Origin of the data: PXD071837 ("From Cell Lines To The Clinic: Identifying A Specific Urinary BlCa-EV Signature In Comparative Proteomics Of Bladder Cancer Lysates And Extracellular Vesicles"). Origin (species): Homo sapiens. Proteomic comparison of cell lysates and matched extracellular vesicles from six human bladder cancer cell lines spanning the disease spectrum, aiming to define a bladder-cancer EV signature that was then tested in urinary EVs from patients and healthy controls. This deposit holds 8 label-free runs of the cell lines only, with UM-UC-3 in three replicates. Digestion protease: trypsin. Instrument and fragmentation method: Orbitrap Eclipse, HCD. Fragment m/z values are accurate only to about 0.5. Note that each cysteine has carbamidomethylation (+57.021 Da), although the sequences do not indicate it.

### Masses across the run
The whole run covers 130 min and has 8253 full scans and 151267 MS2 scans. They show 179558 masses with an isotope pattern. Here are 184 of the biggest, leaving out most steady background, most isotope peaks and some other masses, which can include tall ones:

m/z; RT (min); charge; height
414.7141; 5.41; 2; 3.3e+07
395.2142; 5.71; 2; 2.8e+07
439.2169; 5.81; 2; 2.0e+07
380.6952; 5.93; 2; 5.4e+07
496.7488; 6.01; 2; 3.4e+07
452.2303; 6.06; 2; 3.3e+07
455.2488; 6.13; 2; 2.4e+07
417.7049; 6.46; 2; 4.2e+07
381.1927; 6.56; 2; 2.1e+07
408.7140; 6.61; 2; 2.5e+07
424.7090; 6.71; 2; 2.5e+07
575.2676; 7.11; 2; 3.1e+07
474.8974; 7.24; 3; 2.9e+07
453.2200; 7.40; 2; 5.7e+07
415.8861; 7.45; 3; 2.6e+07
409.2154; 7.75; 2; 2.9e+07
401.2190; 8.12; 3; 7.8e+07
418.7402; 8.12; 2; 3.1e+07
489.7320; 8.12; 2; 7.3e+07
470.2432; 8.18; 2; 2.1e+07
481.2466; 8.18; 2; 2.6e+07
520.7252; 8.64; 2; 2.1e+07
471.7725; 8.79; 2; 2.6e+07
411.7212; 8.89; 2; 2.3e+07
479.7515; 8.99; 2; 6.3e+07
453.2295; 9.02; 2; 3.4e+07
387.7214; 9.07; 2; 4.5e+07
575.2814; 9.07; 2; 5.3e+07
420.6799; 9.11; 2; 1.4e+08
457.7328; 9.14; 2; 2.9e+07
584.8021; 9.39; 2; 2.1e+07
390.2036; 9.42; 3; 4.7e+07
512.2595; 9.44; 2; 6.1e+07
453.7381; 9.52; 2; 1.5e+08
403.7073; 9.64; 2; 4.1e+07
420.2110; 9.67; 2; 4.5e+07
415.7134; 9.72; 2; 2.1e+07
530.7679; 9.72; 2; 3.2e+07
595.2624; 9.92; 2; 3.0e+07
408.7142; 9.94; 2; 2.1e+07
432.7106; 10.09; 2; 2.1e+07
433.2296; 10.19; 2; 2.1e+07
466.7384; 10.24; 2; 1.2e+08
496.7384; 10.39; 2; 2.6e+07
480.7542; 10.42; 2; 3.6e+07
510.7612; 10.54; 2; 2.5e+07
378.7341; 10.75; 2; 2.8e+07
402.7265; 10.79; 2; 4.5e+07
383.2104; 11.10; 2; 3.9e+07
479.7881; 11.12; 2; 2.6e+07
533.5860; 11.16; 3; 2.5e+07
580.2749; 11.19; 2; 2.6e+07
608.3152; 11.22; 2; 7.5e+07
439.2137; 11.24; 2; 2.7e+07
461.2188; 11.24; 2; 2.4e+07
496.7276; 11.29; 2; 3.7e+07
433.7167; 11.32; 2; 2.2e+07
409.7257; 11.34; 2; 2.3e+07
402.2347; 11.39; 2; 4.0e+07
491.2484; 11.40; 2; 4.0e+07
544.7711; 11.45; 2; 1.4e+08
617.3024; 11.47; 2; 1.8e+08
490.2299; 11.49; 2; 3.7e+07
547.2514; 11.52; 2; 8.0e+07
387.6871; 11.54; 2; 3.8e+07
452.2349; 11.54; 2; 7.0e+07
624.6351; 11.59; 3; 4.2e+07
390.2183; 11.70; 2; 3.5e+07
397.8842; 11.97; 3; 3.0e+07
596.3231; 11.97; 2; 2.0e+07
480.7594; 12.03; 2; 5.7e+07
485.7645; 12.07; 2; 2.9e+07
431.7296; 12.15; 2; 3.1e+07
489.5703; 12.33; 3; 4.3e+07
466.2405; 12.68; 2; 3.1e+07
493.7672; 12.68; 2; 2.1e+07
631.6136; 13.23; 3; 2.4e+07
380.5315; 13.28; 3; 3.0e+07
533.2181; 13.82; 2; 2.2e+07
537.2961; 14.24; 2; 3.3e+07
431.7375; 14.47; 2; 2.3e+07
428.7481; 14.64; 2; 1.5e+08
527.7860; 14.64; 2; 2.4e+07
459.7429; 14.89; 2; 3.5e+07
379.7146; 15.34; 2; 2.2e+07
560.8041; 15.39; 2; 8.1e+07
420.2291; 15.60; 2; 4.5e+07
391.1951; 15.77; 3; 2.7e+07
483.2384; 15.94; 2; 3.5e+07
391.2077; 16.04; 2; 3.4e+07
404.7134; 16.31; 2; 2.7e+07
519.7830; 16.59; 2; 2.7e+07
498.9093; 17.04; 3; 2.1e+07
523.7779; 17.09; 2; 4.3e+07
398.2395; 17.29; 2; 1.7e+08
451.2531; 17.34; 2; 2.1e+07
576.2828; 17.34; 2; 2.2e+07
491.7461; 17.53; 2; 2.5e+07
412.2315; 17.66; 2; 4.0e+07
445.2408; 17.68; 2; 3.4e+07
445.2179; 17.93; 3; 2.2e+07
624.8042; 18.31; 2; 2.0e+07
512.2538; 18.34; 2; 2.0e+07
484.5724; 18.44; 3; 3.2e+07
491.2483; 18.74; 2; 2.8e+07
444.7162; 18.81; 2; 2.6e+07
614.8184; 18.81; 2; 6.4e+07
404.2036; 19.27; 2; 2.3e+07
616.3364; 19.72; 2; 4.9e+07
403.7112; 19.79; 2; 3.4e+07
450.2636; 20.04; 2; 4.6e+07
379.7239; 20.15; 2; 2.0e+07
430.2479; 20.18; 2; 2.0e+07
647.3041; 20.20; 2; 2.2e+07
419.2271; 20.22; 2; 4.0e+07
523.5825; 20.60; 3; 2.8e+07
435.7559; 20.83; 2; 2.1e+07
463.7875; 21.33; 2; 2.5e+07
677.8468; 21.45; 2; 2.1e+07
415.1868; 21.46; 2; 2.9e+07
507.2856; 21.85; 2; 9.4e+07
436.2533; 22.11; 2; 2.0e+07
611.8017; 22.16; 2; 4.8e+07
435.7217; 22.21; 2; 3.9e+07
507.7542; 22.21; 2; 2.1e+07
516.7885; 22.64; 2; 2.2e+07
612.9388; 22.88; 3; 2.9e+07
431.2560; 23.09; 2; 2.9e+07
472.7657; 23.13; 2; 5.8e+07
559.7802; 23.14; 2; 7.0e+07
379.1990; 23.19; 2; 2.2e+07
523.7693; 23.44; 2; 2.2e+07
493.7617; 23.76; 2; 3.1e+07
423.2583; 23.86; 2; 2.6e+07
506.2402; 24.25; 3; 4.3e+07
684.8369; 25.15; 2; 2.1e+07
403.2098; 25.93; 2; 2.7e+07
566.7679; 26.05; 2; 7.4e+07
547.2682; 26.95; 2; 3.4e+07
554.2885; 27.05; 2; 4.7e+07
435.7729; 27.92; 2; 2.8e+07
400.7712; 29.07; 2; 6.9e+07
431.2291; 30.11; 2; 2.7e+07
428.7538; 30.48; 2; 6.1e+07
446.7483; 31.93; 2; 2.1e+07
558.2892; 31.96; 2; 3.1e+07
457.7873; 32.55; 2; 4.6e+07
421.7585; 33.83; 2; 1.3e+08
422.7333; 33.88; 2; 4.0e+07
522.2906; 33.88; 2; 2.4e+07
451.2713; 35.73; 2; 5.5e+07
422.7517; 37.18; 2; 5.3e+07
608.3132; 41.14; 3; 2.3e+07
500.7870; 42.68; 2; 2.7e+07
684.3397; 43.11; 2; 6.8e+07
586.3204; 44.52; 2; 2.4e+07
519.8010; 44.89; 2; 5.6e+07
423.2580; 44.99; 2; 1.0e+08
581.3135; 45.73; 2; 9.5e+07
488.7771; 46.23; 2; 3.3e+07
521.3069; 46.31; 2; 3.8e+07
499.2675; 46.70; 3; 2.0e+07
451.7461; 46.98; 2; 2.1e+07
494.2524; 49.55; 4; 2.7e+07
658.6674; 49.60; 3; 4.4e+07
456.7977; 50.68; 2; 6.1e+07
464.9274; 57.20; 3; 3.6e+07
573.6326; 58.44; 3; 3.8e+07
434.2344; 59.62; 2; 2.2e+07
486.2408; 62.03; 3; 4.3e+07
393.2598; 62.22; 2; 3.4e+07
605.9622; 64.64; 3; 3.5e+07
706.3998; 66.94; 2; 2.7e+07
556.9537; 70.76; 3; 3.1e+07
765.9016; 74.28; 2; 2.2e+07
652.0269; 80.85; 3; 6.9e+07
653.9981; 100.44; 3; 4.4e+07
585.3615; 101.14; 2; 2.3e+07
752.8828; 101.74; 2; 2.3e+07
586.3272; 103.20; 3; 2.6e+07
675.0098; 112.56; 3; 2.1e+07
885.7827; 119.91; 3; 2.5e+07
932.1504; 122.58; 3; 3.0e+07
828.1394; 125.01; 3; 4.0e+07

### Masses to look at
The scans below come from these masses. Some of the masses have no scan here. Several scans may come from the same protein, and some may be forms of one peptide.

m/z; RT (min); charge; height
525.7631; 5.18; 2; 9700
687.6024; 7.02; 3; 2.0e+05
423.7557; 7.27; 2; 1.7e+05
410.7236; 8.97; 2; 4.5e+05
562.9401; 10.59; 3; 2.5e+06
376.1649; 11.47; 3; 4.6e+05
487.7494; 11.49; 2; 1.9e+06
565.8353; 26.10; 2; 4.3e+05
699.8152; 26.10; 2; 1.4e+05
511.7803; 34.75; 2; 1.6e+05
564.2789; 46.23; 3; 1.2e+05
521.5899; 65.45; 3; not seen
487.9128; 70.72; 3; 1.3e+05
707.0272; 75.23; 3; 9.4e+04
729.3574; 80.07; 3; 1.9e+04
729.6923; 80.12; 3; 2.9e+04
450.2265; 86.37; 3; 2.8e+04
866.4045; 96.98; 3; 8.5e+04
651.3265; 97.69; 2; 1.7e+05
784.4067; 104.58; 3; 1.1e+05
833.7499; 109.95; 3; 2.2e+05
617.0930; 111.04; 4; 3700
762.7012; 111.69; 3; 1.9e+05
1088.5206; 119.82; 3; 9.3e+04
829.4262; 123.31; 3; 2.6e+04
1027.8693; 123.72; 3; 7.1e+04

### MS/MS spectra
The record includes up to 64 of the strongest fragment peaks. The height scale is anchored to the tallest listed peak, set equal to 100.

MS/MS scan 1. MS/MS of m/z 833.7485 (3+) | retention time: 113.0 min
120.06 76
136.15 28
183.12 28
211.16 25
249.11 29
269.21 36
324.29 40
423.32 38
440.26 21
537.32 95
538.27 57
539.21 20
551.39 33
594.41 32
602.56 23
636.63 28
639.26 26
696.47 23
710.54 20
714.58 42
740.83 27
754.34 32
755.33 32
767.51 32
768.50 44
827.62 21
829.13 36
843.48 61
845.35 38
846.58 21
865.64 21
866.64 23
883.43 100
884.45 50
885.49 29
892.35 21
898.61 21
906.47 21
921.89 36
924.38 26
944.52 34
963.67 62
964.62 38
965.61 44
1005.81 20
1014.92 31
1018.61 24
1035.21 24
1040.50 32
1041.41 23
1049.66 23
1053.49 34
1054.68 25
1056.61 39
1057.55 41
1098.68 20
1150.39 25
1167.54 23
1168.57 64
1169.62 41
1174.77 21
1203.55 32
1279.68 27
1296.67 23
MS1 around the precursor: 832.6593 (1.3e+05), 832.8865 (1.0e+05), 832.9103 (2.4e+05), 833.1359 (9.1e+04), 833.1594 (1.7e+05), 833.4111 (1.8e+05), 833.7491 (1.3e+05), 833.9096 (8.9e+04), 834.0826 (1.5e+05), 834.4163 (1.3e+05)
Call: PLIVQYEVNFQNGIECGGAYVK at M+1
Confidence: 0.75
Could also be: PLIVQYEVNFQDGIDCGGAYIK (0.15)
Protein: Calnexin (CANX, P27824), if the peptide is right
Ions assigned (top candidate):
| m/z | ion |
|---|---|
| 537.32 | y5+ |
| 269.21 | y5++ |
| 594.41 | y6+ |
| 754.34 | y7+ |
| 883.43 | y8+ |
| 1053.49 | y10+ |
| 1167.54 | y11+ |
| 211.16 | b2+ |
| 324.29 | b3+ |
| 423.32 | b4+ |
| 551.39 | b5+ |
| 843.48 | b7+ |
| 1056.61 | b9+ |
| 1203.55 | b10+ |
| 602.56 | b10++ |
| 696.47 | b6-H2O+ |
| 183.12 | a2+ |
| 714.58 | b12-H2O++ or b6+ |
| 827.62 | precursor-H2O+++ |
| 120.06 | F immonium |
| 136.15 | Y immonium |
| 884.45 | y8+ M+1 |
| 1054.68 | y10+ M+1 |

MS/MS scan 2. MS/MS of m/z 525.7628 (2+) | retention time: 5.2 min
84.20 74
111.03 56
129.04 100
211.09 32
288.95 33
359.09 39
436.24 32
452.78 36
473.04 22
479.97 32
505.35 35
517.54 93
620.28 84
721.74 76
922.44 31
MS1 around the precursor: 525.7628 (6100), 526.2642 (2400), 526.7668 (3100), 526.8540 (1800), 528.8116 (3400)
Call: KGGSTSSSPSR
Confidence: 0.90
Protein: Delta(14)-sterol reductase LBR (LBR, Q14739)
Ions assigned:
| m/z | ion |
|---|---|
| 359.09 | y3+ |
| 620.28 | y6+ |
| 922.44 | y10+ |

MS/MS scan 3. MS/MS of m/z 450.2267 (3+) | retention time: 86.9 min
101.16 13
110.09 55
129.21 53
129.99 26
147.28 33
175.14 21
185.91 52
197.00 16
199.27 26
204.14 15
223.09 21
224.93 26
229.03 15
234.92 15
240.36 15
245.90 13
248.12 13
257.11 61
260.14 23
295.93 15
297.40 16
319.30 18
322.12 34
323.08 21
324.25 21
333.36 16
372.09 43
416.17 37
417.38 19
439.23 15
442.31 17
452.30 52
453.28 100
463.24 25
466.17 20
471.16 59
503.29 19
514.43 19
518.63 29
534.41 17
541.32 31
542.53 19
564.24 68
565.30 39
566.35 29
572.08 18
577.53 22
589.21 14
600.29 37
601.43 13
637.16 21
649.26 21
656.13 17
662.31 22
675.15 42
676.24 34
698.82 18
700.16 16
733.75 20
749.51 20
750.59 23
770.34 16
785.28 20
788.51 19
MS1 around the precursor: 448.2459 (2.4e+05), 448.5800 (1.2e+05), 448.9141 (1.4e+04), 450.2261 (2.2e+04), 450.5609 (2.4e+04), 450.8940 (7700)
Call: unidentified

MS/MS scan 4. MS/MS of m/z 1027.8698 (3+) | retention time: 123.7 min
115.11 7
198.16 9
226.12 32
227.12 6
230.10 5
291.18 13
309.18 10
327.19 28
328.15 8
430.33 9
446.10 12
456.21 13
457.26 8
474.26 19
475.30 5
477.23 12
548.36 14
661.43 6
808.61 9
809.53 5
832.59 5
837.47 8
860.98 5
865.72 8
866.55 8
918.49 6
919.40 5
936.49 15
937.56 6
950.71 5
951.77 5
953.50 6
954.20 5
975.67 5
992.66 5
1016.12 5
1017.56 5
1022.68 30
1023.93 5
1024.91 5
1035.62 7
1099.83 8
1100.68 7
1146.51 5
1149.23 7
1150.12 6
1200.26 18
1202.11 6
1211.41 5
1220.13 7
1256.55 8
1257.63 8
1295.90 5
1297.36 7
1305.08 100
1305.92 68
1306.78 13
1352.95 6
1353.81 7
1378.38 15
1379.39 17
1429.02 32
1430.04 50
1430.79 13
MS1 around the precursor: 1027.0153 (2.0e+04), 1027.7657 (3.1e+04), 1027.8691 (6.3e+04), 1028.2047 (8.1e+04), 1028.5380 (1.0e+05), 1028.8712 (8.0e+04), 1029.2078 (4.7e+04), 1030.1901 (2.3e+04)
Call: PQTFPLTVTNRPMMDVAFVQFLASVSGK
Confidence: 0.99
Protein: BOS complex subunit NOMO1 (NOMO1, Q15155)
Ions assigned:
| m/z | ion |
|---|---|
| 291.18 | y3+ |
| 477.23 | y5+ |
| 548.36 | y6+ |
| 661.43 | y7+ |
| 808.61 | y8+ |
| 936.49 | y9+ |
| 1035.62 | y10+ |
| 1099.83 | y20++ |
| 1149.23 | y21++ |
| 1256.55 | y23++ |
| 1305.08 | y24++ |
| 1378.38 | y25++ |
| 1429.02 | y26++ |
| 226.12 | b2+ |
| 327.19 | b3+ |
| 474.26 | b4+ |
| 950.71 | b17++ |
| 1023.93 | b18++ |
| 1211.41 | b21++ |
| 918.49 | y9-H2O+ |
| 1017.56 | y10-H2O+ |
| 309.18 | b3-H2O+ |
| 456.21 | b4-H2O+ |
| 1202.11 | b21-H2O++ |
| 1430.79 | b26-H2O++ |
| 198.16 | a2+ |
| 865.72 | y16++ or b15++ |
| 475.30 | b4+ M+1 |
| 809.53 | y8+ M+1 |
| 937.56 | y9+ M+1 |

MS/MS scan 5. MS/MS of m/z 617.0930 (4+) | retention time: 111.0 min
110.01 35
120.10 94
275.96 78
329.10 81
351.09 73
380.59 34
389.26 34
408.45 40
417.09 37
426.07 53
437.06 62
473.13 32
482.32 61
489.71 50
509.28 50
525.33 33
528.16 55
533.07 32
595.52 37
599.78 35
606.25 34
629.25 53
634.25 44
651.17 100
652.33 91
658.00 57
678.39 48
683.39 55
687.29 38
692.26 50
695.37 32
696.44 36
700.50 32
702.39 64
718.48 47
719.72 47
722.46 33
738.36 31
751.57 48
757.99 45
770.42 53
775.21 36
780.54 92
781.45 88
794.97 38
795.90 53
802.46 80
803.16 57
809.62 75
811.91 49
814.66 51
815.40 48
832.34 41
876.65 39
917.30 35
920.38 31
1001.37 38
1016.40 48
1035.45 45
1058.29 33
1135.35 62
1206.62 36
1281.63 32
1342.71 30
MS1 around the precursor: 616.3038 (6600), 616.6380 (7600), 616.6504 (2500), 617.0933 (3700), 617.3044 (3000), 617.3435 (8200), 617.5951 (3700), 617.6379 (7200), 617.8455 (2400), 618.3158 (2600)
Call: M(ox)KISILLMFLWGLSCALPVTR
Confidence: 0.55
Protein: Dentin matrix acidic phosphoprotein 1 (DMP1, Q13316), if the peptide is right
Ions assigned:
| m/z | ion |
|---|---|
| 1016.40 | y9+ |
| 687.29 | y12++ |
| 389.26 | b3+ |
| 702.39 | b6+ |
| 815.40 | b7+ |
| 1206.62 | b10+ |
| 275.96 | y2+ or b2+ |
| 120.10 | F immonium |

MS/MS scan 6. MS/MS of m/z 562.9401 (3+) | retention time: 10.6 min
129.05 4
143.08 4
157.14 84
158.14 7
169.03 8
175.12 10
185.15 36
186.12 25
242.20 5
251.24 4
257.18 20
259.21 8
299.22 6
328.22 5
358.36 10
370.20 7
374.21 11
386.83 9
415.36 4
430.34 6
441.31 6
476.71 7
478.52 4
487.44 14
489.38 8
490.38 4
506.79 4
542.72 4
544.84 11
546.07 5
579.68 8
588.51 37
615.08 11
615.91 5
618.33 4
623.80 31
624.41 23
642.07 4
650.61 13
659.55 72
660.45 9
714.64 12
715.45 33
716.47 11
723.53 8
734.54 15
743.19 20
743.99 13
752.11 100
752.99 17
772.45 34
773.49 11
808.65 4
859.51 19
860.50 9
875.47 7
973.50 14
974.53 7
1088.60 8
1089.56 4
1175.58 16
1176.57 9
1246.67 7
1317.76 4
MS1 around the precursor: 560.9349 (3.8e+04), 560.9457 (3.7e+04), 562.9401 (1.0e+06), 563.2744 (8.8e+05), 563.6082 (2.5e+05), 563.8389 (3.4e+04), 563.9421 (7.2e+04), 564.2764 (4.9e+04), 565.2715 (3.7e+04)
Call: ALGQAASDNSGPEDAKR
Confidence: 0.99
Protein: BOS complex subunit NOMO1 (NOMO1, Q15155) (or a close relative)
Ions assigned:
| m/z | ion |
|---|---|
| 175.12 | y1+ |
| 374.21 | y3+ |
| 489.38 | y4+ |
| 618.33 | y5+ |
| 715.45 | y6+ |
| 772.45 | y7+ |
| 859.51 | y8+ |
| 430.34 | y8++ |
| 973.50 | y9+ |
| 487.44 | y9++ |
| 1088.60 | y10+ |
| 544.84 | y10++ |
| 1175.58 | y11+ |
| 588.51 | y11++ |
| 1246.67 | y12+ |
| 623.80 | y12++ |
| 1317.76 | y13+ |
| 659.55 | y13++ |
| 723.53 | y14++ |
| 752.11 | y15++ |
| 808.65 | y16++ |
| 185.15 | b2+ |
| 242.20 | b3+ |
| 370.20 | b4+ |
| 441.31 | b5+ |
| 615.08 | y12-H2O++ |
| 157.14 | a2+ or y1-H2O+ |
| 386.83 | y7++ or y11-H2O+++ |
| 716.47 | y6+ M+1 |
| 773.49 | y7+ M+1 |
| 860.50 | y8+ M+1 |
| 974.53 | y9+ M+1 |
| 1089.56 | y10+ M+1 |
| 1176.57 | y11+ M+1 |

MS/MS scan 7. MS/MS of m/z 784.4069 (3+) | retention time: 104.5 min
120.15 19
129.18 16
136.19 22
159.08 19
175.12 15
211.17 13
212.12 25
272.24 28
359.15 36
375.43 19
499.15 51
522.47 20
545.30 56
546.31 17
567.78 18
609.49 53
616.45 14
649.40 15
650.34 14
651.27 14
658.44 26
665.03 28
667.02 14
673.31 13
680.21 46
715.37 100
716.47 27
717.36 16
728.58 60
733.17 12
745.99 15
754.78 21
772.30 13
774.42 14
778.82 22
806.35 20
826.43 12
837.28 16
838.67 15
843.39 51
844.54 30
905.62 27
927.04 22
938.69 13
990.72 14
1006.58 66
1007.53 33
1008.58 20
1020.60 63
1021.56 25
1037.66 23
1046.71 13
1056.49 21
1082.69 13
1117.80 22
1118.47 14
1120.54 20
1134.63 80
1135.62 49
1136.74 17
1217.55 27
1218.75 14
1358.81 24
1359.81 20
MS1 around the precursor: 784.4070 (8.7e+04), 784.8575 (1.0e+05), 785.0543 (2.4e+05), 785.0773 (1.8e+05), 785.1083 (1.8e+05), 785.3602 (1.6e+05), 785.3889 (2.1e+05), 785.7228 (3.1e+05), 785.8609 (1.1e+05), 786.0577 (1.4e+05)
Call: GVWRPPLVDNPNYQGIWSPR
Confidence: 0.99
Protein: Calmegin (CLGN, O14967)
Ions assigned:
| m/z | ion |
|---|---|
| 175.12 | y1+ |
| 272.24 | y2+ |
| 359.15 | y3+ |
| 545.30 | y4+ |
| 658.44 | y5+ |
| 715.37 | y6+ |
| 843.39 | y7+ |
| 1006.58 | y8+ |
| 1120.54 | y9+ |
| 1217.55 | y10+ |
| 609.49 | y10++ |
| 927.04 | y16++ |
| 499.15 | b4+ |
| 806.35 | b7+ |
| 905.62 | b8+ |
| 1020.60 | b9+ |
| 1134.63 | b10+ |
| 567.78 | b10++ |
| 616.45 | b11++ |
| 673.31 | b12++ |
| 754.78 | b13++ |
| 826.43 | y7-NH3+ |
| 745.99 | b13-H2O++ |
| 838.67 | b15-H2O++ |
| 129.18 | a2+ |
| 136.19 | Y immonium |
| 159.08 | W immonium |
| 546.31 | y4+ M+1 |
| 716.47 | y6+ M+1 |
| 844.54 | y7+ M+1 |
| 1007.53 | y8+ M+1 |
| 1021.56 | b9+ M+1 |
| 1135.62 | b10+ M+1 |
| 1218.75 | y10+ M+1 |

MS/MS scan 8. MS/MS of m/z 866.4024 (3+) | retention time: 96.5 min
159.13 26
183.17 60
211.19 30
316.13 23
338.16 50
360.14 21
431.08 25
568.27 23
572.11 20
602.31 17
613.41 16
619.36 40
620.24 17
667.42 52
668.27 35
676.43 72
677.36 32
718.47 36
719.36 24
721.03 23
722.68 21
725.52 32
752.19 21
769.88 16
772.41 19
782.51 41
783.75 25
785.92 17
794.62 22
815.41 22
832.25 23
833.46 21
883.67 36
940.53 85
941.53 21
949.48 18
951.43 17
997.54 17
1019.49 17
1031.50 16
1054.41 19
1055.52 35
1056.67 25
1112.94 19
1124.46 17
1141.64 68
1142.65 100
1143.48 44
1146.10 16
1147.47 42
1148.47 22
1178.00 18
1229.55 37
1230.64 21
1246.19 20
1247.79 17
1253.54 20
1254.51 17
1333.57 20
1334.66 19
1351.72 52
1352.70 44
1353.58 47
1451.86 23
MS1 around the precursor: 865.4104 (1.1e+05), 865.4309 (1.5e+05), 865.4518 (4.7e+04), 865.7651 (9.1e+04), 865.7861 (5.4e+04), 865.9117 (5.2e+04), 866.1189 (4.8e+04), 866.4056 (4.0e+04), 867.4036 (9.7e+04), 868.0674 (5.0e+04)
Call: SATCAQVNWEVPLSNGTDVTEYR
Confidence: 0.99
Protein: Fibronectin type-III domain-containing protein 3A (FNDC3A, Q9Y2H6)
Ions assigned:
| m/z | ion |
|---|---|
| 338.16 | y2+ |
| 568.27 | y4+ |
| 667.42 | y5+ |
| 782.51 | y6+ |
| 940.53 | y8+ |
| 1141.64 | y10+ |
| 1351.72 | y12+ |
| 676.43 | y12++ |
| 883.67 | y15++ |
| 619.36 | b6+ |
| 718.47 | b7+ |
| 1147.47 | b10+ |
| 772.41 | b14++ |
| 602.31 | b6-NH3+ |
| 815.41 | b8-NH3+ |
| 1054.41 | y18++ or y9+ |
| 620.24 | b6+ M+1 |
| 941.53 | y8+ M+1 |
| 1148.47 | b10+ M+1 |
| 1352.70 | y12+ M+1 |

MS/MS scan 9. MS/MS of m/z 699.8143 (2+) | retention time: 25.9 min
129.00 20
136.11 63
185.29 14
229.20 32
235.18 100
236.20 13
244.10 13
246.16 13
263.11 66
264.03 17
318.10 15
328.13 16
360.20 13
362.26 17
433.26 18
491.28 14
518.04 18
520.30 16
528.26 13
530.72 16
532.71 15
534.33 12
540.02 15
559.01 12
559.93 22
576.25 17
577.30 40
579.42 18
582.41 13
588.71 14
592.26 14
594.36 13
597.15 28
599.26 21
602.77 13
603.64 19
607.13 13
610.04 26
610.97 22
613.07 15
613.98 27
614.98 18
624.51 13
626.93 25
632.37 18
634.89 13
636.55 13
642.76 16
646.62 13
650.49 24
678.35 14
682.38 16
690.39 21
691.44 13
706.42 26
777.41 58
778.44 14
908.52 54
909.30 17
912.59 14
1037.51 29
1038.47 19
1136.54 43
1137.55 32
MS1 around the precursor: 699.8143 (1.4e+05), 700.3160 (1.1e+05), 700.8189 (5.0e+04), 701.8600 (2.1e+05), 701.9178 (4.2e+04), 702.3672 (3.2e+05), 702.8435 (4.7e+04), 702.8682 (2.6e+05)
Call: YVVEMAEGSN(deam)GNK
Confidence: 0.95
Protein: Fibronectin type-III domain-containing protein 3A (FNDC3A, Q9Y2H6)
Ions assigned:
| m/z | ion |
|---|---|
| 318.10 | y3+ |
| 433.26 | y4+ |
| 520.30 | y5+ |
| 577.30 | y6+ |
| 706.42 | y7+ |
| 777.41 | y8+ |
| 908.52 | y9+ |
| 1037.51 | y10+ |
| 1136.54 | y11+ |
| 263.11 | b2+ |
| 362.26 | b3+ |
| 491.28 | b4+ |
| 235.18 | a2+ |
| 594.36 | a5+ |
| 778.44 | y8+ M+1 |
| 1038.47 | y10+ M+1 |
| 1137.55 | y11+ M+1 |

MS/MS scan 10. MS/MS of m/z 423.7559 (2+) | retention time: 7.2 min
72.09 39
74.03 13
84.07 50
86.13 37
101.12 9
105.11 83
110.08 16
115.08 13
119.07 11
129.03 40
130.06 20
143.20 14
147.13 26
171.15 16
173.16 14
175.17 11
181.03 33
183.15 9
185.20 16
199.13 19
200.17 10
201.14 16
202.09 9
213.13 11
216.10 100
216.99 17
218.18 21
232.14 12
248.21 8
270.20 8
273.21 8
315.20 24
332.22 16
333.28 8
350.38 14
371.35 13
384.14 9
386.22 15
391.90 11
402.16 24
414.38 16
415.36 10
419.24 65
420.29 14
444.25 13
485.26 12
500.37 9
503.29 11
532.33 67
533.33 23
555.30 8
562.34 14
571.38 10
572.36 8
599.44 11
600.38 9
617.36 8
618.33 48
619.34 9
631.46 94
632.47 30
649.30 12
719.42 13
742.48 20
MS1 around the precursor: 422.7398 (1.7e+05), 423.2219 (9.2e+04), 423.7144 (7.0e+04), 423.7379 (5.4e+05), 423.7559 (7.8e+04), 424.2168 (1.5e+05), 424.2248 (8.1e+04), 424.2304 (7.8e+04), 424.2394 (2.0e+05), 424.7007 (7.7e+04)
Call: KSVLSQGK
Confidence: 0.85
Could also be: KTKSSPAK (0.10)
Protein: Transcription factor TFIIIB component B'' homolog (BDP1, A6H8Y1)
Ions assigned (top candidate):
| m/z | ion |
|---|---|
| 147.13 | y1+ |
| 332.22 | y3+ |
| 419.24 | y4+ |
| 532.33 | y5+ |
| 631.46 | y6+ |
| 216.10 | b2+ |
| 315.20 | b3+ |
| 129.03 | y1-H2O+ |
| 199.13 | b2-NH3+ |
| 101.12 | a1+ |
| 72.09 | V immonium |
| 86.13 | L/I immonium |
| 420.29 | y4+ M+1 |
| 533.33 | y5+ M+1 |
| 632.47 | y6+ M+1 |

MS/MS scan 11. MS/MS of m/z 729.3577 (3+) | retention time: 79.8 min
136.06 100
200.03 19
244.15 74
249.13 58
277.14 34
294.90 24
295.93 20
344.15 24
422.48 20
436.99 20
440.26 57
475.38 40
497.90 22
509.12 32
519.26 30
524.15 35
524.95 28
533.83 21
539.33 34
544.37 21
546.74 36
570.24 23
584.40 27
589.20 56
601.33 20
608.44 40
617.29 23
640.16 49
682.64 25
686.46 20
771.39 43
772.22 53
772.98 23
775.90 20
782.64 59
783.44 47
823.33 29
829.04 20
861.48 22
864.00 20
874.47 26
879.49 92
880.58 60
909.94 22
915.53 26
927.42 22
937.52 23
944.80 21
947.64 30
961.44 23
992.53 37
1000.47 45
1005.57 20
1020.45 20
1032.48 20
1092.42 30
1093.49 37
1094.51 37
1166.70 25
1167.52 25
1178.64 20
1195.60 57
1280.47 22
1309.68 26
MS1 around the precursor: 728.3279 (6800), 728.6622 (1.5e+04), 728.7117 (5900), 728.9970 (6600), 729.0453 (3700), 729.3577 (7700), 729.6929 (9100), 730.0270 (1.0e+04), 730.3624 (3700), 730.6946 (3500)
Call: YLEQCEHSFLPPTSPGVPK
Confidence: 0.99
Protein: Sorting nexin-13 (SNX13, Q9Y5W8)
Ions assigned:
| m/z | ion |
|---|---|
| 244.15 | y2+ |
| 584.40 | y6+ |
| 879.49 | y9+ |
| 440.26 | y9++ |
| 992.53 | y10+ |
| 570.24 | y11++ |
| 682.64 | y13++ |
| 277.14 | b2+ |
| 823.33 | b6+ |
| 524.15 | b8++ |
| 1020.45 | b18++ |
| 861.48 | y9-H2O+ |
| 249.13 | a2+ |
| 136.06 | Y immonium |
| 880.58 | y9+ M+1 |

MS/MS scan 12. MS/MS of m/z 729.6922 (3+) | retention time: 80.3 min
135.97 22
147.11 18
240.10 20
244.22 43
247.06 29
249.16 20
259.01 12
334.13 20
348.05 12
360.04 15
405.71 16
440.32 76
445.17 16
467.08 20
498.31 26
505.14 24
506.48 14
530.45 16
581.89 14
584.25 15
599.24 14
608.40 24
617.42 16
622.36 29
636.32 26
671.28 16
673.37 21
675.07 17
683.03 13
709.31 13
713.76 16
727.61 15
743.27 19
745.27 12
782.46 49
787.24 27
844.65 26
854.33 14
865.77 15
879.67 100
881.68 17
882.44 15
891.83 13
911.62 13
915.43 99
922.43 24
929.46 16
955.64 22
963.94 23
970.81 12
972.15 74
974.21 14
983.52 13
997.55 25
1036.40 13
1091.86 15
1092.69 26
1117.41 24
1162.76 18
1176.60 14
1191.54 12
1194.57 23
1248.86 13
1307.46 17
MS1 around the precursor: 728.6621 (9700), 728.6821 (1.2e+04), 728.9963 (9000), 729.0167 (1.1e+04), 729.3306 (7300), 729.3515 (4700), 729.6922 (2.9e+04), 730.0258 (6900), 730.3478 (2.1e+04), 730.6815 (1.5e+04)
Call: YLEQCEHSFLPPTSPGVPK at M+1
Confidence: 0.99
Protein: Sorting nexin-13 (SNX13, Q9Y5W8)
Ions assigned:
| m/z | ion |
|---|---|
| 147.11 | y1+ |
| 244.22 | y2+ |
| 584.25 | y6+ |
| 782.46 | y8+ |
| 879.67 | y9+ |
| 440.32 | y9++ |
| 955.64 | y17++ |
| 1194.57 | b9+ |
| 1307.46 | b10+ |
| 922.43 | b16++ |
| 972.15 | b17++ |
| 249.16 | a2+ or y5++ |

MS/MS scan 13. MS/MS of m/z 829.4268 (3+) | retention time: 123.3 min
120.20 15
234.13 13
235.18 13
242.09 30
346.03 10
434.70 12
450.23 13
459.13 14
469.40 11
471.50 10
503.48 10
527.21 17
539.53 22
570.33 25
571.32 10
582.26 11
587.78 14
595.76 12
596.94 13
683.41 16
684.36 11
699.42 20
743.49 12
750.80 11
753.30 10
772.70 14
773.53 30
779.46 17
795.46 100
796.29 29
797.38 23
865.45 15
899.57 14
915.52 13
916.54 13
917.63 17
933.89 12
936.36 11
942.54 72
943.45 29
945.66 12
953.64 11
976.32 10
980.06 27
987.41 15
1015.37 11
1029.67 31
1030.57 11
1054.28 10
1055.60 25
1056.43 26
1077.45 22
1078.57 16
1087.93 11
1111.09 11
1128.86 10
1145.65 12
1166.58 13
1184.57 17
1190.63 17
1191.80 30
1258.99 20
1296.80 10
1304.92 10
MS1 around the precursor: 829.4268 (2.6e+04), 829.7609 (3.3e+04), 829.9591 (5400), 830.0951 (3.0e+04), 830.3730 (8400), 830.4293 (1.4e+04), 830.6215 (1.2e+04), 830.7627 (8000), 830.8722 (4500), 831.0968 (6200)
Call: TPSGQVLSFCILQLFPFTSESK
Confidence: 0.98
Protein: Probable phospholipid-transporting ATPase IIB (ATP9B, O43861)
Ions assigned:
| m/z | ion |
|---|---|
| 234.13 | y2+ |
| 450.23 | y4+ |
| 795.46 | y7+ |
| 942.54 | y8+ |
| 1055.60 | y9+ |
| 1296.80 | y11+ |
| 570.33 | b6+ |
| 683.41 | b7+ |
| 917.63 | b9+ |
| 1077.45 | b10+ |
| 1190.63 | b11+ |
| 595.76 | b11++ |
| 1166.58 | y10-NH3+ |
| 899.57 | b9-H2O+ |
| 120.20 | F immonium |
| 571.32 | b6+ M+1 |
| 796.29 | y7+ M+1 |
| 943.45 | y8+ M+1 |
| 1078.57 | b10+ M+1 |

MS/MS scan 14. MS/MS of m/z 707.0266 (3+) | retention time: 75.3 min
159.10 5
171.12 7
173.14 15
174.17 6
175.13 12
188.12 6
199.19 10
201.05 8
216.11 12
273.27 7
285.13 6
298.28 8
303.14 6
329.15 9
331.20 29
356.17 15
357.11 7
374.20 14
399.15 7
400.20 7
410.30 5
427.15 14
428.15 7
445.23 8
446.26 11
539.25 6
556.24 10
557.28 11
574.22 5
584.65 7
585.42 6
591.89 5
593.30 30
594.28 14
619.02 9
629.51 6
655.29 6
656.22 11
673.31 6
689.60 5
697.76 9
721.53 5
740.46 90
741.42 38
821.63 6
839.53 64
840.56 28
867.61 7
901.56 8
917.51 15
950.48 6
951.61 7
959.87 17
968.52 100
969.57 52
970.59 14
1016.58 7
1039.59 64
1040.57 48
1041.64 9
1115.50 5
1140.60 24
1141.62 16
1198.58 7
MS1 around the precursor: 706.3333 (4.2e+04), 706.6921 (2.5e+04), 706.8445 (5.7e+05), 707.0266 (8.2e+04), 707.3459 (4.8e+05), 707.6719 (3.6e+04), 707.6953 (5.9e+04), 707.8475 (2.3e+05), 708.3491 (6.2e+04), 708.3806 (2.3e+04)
Call: none found

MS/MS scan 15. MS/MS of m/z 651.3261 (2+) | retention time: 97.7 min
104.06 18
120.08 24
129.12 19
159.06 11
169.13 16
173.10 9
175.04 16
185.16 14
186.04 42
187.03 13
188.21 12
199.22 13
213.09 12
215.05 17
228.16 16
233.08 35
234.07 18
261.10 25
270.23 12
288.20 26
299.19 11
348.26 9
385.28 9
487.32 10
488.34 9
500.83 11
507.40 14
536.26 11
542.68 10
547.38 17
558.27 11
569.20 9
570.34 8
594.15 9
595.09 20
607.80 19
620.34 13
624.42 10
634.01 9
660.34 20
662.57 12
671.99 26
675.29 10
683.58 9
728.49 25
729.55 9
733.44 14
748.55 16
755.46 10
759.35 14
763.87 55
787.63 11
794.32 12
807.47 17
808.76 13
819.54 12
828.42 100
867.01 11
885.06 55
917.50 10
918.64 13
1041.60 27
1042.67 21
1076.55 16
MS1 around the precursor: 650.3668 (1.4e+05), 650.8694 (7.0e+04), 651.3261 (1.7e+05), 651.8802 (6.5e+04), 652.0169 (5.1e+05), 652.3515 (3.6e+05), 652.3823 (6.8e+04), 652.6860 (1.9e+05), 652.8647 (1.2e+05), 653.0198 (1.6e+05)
Call: MESFFLGETLK
Confidence: 0.98
Protein: Endoplasmic reticulum mannosyl-oligosaccharide 1,2-alpha-mannosidase (MAN1B1, Q9UKM7)
Ions assigned:
| m/z | ion |
|---|---|
| 547.38 | y5+ |
| 660.34 | y6+ |
| 807.47 | y7+ |
| 1041.60 | y9+ |
| 261.10 | b2+ |
| 348.26 | b3+ |
| 755.46 | b6+ |
| 129.12 | y1-H2O+ |
| 794.32 | b7-H2O+ |
| 233.08 | a2+ |
| 120.08 | F immonium |
| 1042.67 | y9+ M+1 |

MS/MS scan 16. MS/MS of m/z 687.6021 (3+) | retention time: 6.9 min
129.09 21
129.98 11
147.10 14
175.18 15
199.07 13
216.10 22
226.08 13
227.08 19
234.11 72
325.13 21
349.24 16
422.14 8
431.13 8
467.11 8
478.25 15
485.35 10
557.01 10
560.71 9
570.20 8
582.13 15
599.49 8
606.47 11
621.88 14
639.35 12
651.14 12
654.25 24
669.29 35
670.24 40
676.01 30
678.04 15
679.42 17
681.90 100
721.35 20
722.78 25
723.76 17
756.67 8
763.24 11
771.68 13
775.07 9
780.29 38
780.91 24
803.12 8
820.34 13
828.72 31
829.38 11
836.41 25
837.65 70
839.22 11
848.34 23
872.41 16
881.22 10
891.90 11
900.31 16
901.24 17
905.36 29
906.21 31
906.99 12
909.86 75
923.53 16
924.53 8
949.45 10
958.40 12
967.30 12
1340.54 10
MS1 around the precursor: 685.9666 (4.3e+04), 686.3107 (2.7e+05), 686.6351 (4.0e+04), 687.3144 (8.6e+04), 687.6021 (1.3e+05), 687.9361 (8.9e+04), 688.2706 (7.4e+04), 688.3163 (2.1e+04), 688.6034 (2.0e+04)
Call: QNGSN(deam)DSDRYSDNEEDSK
Confidence: 0.60
Could also be: QN(deam)GSNDSDRYSDNEEDSK (0.35)
Protein: Lamina-associated polypeptide 2, isoforms beta/gamma (TMPO, P42167)
Ions assigned (top candidate):
| m/z | ion |
|---|---|
| 147.10 | y1+ |
| 234.11 | y2+ |
| 349.24 | y3+ |
| 175.18 | y3++ |
| 478.25 | y4+ |
| 721.35 | y6+ |
| 836.41 | y7+ |
| 923.53 | y8+ |
| 621.88 | y10++ |
| 679.42 | y11++ |
| 722.78 | y12++ |
| 780.29 | y13++ |
| 837.65 | y14++ |
| 881.22 | y15++ |
| 909.86 | y16++ |
| 967.30 | y17++ |
| 570.20 | b10++ |
| 1340.54 | b12+ |
| 129.09 | y1-H2O+ |
| 216.10 | y2-H2O+ |
| 226.08 | b2-NH3+ |
| 599.49 | b6-H2O+ |
| 905.36 | y8-H2O+ or b16-H2O++ |
| 681.90 | precursor-H2O+++ |
| 924.53 | y8+ M+1 |

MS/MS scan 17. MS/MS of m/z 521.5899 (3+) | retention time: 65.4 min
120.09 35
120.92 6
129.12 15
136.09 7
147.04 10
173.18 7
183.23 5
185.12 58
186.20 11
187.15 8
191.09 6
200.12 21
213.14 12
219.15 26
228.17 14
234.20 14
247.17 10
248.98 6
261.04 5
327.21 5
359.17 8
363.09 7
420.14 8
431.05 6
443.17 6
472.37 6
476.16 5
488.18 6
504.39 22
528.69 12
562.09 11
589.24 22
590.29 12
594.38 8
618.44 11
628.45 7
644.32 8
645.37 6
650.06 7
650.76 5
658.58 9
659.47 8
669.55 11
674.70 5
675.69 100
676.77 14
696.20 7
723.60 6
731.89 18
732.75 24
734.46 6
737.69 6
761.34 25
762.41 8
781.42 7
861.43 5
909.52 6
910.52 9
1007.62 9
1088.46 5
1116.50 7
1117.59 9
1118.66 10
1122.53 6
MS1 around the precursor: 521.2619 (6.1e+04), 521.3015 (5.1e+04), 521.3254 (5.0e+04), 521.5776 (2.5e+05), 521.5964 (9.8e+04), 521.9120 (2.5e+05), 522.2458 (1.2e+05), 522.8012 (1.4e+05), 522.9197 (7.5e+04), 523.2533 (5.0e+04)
Call: VFEMFQHNQLNR
Confidence: 0.99
Protein: Sorting nexin-13 (SNX13, Q9Y5W8)
Ions assigned:
| m/z | ion |
|---|---|
| 644.32 | y5+ |
| 781.42 | y6+ |
| 909.52 | y7+ |
| 528.69 | y8++ |
| 594.38 | y9++ |
| 732.75 | y11++ |
| 247.17 | b2+ |
| 219.15 | a2+ |
| 120.09 | F immonium |

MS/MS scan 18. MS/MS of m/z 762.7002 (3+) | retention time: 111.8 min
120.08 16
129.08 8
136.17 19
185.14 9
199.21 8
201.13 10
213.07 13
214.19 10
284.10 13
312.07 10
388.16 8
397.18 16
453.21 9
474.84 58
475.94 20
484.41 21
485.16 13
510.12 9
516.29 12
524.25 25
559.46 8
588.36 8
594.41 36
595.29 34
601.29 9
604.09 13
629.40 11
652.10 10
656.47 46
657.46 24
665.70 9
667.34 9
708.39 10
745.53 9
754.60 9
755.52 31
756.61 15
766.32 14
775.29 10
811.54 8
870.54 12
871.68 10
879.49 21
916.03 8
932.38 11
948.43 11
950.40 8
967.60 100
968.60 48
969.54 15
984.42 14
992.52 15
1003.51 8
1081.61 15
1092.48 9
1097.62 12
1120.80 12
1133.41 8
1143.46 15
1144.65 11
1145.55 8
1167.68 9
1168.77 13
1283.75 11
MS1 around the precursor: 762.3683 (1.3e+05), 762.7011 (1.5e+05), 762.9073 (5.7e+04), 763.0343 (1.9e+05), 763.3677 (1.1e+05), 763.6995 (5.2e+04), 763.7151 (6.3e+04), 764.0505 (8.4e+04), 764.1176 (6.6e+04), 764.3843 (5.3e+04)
Call: KFQHTGPGMLWSPYTMGYGK
Confidence: 0.90
Protein: EF-hand calcium-binding domain-containing protein 3 (EFCAB3, Q8N7B9)
Ions assigned:
| m/z | ion |
|---|---|
| 656.47 | y6+ |
| 1003.51 | y9+ |
| 652.10 | y11++ |
| 984.42 | b9+ |
| 1097.62 | b10+ |
| 1283.75 | b11+ |
| 932.38 | b16++ |
| 129.08 | y1-H2O+ |
| 524.25 | b4-NH3+ |
| 967.60 | b9-NH3+ |
| 120.08 | F immonium |
| 136.17 | Y immonium |
| 657.46 | y6+ M+1 |
| 968.60 | b9-NH3+ M+1 |

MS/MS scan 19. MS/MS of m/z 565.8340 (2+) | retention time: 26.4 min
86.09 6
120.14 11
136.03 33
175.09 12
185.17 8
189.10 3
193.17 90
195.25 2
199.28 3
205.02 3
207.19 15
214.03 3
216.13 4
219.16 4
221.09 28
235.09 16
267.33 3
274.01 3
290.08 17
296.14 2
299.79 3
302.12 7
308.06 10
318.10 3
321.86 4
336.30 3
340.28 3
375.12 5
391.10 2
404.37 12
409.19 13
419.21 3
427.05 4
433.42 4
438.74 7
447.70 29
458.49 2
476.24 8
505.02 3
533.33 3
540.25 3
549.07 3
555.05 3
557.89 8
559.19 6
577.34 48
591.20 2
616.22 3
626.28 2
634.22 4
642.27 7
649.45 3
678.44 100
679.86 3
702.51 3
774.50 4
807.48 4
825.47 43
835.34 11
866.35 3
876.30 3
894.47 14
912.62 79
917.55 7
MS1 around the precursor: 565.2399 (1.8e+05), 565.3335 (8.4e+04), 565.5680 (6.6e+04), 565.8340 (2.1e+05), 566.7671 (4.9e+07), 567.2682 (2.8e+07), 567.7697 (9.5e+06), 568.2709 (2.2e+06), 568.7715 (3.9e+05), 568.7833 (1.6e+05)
Call: unassigned

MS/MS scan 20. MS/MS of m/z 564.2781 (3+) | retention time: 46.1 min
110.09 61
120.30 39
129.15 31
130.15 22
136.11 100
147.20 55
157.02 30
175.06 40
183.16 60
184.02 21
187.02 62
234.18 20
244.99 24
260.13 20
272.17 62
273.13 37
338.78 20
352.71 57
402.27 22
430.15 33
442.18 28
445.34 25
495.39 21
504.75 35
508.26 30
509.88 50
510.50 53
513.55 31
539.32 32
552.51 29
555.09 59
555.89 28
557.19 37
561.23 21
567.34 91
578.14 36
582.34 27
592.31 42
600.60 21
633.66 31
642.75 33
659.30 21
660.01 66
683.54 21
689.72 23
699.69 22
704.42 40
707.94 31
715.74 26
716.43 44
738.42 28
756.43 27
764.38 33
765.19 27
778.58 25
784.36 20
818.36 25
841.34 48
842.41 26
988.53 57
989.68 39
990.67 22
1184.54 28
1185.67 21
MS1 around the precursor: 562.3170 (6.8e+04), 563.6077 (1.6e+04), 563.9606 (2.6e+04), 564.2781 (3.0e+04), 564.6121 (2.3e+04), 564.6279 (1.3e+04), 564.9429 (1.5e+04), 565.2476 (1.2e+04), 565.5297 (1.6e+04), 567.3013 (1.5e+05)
Call: YPLSENHNNNTFLK
Confidence: 0.99
Protein: Uncharacterized protein KIAA1671 (KIAA1671, Q9BY89)
Ions assigned:
| m/z | ion |
|---|---|
| 147.20 | y1+ |
| 260.13 | y2+ |
| 508.26 | y4+ |
| 659.30 | y11++ |
| 764.38 | y13++ |
| 704.42 | b6+ |
| 841.34 | b7+ |
| 592.31 | b10++ |
| 642.75 | b11++ |
| 129.15 | y1-H2O+ |
| 110.09 | H immonium |
| 120.30 | F immonium |
| 136.11 | Y immonium |
| 842.41 | b7+ M+1 |

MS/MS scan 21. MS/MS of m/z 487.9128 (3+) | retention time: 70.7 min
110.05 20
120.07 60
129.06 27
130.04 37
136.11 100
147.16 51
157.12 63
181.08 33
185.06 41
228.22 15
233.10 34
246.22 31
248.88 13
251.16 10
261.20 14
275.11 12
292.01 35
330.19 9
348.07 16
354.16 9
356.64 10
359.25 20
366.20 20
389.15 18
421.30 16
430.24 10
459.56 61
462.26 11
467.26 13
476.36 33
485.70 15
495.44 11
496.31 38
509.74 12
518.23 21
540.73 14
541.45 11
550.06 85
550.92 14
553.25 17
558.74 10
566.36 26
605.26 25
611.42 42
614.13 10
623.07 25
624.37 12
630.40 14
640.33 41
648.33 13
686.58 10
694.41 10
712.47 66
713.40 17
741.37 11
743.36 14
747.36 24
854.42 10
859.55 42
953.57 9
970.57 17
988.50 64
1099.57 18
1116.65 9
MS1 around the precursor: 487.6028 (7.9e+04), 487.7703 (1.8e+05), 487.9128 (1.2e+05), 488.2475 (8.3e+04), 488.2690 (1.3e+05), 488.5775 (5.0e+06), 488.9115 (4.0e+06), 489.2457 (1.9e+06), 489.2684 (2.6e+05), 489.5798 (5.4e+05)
Call: IHLQEEYDSSLK
Confidence: 0.99
Protein: DPY30 domain-containing protein 2 (DYDC2, Q96IM9)
Ions assigned:
| m/z | ion |
|---|---|
| 147.16 | y1+ |
| 275.11 | y5++ |
| 712.47 | y6+ |
| 356.64 | y6++ |
| 421.30 | y7++ |
| 970.57 | y8+ |
| 485.70 | y8++ |
| 550.06 | y9++ |
| 251.16 | b2+ |
| 558.74 | b9++ |
| 129.06 | y1-H2O+ |
| 330.19 | y3-NH3+ |
| 233.10 | b2-H2O+ |
| 110.05 | H immonium |
| 136.11 | Y immonium |
| 713.40 | y6+ M+1 |

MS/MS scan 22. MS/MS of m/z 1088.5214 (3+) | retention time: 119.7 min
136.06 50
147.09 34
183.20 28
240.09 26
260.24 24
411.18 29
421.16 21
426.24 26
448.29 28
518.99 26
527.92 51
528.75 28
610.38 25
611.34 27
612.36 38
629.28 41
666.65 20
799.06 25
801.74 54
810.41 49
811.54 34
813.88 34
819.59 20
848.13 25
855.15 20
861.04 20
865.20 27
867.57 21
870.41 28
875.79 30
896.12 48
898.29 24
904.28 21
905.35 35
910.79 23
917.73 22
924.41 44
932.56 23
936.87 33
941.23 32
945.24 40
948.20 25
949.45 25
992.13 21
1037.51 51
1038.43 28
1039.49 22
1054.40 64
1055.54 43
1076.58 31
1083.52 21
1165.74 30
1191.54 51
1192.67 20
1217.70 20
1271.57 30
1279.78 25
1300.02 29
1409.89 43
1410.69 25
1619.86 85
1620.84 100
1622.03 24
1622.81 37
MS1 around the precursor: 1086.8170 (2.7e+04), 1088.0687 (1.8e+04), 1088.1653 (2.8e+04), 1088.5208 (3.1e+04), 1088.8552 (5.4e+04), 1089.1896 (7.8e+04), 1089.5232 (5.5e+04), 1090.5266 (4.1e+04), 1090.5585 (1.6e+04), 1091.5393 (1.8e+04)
Call: QQEQDPTNLYISNLPLSMDEQELEGMLK
Confidence: 0.90
Protein: RNA-binding motif, single-stranded-interacting protein 2 (RBMS2, Q15434)
Ions assigned:
| m/z | ion |
|---|---|
| 147.09 | y1+ |
| 260.24 | y2+ |
| 448.29 | y4+ |
| 819.59 | y7+ |
| 1076.58 | y9+ |
| 1191.54 | y10+ |
| 1409.89 | y12+ |
| 1619.86 | y14+ |
| 810.41 | y14++ |
| 629.28 | b5+ |
| 941.23 | b8+ |
| 1054.40 | b9+ |
| 527.92 | b9++ |
| 1217.70 | b10+ |
| 240.09 | b2-NH3+ |
| 611.34 | b5-H2O+ |
| 813.88 | b14-H2O++ |
| 924.41 | y16++ or b8-NH3+ |
| 136.06 | Y immonium |
| 1055.54 | b9+ M+1 |
| 1192.67 | y10+ M+1 |
| 1620.84 | y14+ M+1 |

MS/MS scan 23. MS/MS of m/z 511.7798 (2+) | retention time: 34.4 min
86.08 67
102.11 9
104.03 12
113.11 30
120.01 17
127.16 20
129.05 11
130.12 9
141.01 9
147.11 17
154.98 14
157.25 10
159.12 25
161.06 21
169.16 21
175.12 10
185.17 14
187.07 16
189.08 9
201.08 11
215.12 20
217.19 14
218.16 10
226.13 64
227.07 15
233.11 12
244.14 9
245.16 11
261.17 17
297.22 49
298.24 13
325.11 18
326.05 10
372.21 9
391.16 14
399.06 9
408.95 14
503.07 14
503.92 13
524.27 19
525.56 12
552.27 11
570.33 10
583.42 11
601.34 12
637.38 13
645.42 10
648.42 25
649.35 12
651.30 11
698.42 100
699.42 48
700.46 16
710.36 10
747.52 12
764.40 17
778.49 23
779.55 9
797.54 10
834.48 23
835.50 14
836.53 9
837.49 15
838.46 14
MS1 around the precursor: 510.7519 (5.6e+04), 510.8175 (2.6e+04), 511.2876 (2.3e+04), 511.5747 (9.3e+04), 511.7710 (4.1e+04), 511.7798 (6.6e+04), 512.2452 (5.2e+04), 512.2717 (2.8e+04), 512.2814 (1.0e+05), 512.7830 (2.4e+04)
Call: GPAVPPELDK
Confidence: 0.99
Protein: Protein sprouty homolog 4 (SPRY4, Q9C004)
Ions assigned:
| m/z | ion |
|---|---|
| 147.11 | y1+ |
| 601.34 | y5+ |
| 698.42 | y6+ |
| 797.54 | y7+ |
| 154.98 | b2+ |
| 226.13 | b3+ |
| 325.11 | b4+ |
| 648.42 | b7+ |
| 244.14 | y2-H2O+ |
| 245.16 | y2-NH3+ |
| 127.16 | a2+ |
| 297.22 | a4+ |
| 503.07 | precursor-H2O++ |
| 86.08 | L/I immonium |
| 649.35 | b7+ M+1 |
| 699.42 | y6+ M+1 |

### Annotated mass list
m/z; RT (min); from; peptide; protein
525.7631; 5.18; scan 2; KGGSTSSSPSR; LBR
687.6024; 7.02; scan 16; QNGSN(deam)DSDRYSDNEEDSK (site uncertain); TMPO
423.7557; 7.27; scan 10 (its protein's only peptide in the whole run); KSVLSQGK; BDP1 (rests on one peptide)
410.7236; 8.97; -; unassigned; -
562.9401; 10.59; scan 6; ALGQAASDNSGPEDAKR; NOMO1 (or a close relative)
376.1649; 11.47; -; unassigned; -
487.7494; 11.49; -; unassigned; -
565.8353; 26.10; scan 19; unassigned; -
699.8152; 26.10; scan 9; YVVEMAEGSN(deam)GNK; FNDC3A
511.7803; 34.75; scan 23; GPAVPPELDK; SPRY4
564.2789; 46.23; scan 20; YPLSENHNNNTFLK; KIAA1671
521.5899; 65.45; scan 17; VFEMFQHNQLNR; SNX13
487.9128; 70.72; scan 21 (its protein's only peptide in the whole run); IHLQEEYDSSLK; DYDC2 (rests on one peptide)
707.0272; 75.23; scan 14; unassigned; -
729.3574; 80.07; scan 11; YLEQCEHSFLPPTSPGVPK; SNX13
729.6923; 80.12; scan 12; YLEQCEHSFLPPTSPGVPK at M+1; SNX13
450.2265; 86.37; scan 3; unassigned; -
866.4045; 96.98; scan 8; SATCAQVNWEVPLSNGTDVTEYR; FNDC3A
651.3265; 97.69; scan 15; MESFFLGETLK; MAN1B1
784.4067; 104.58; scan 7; GVWRPPLVDNPNYQGIWSPR; CLGN
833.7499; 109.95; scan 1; PLIVQYEVNFQNGIECGGAYVK at M+1 (uncertain); CANX, if the peptide is right
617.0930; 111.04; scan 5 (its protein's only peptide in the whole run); M(ox)KISILLMFLWGLSCALPVTR (uncertain); DMP1, if the peptide is right (rests on one peptide)
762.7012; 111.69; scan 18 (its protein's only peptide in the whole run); KFQHTGPGMLWSPYTMGYGK; EFCAB3 (rests on one peptide)
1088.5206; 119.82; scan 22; QQEQDPTNLYISNLPLSMDEQELEGMLK; RBMS2
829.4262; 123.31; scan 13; TPSGQVLSFCILQLFPFTSESK; ATP9B
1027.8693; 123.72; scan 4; PQTFPLTVTNRPMMDVAFVQFLASVSGK; NOMO1

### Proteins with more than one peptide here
- Scans 4 and 6: 2 peptides of BOS complex subunit NOMO1 (NOMO1, Q15155). These scans cover residues 481-508 and 1196-1212 of its 1222 residues. 1 of the peptides could also come from a close relative.
- Scans 8 and 9: 2 peptides of Fibronectin type-III domain-containing protein 3A (FNDC3A, Q9Y2H6). These scans cover residues 599-611 and 771-793 of its 1198 residues.
- Scans 11, 12 and 17: 2 peptides of Sorting nexin-13 (SNX13, Q9Y5W8). These scans cover residues 58-76 and 905-916 of its 968 residues.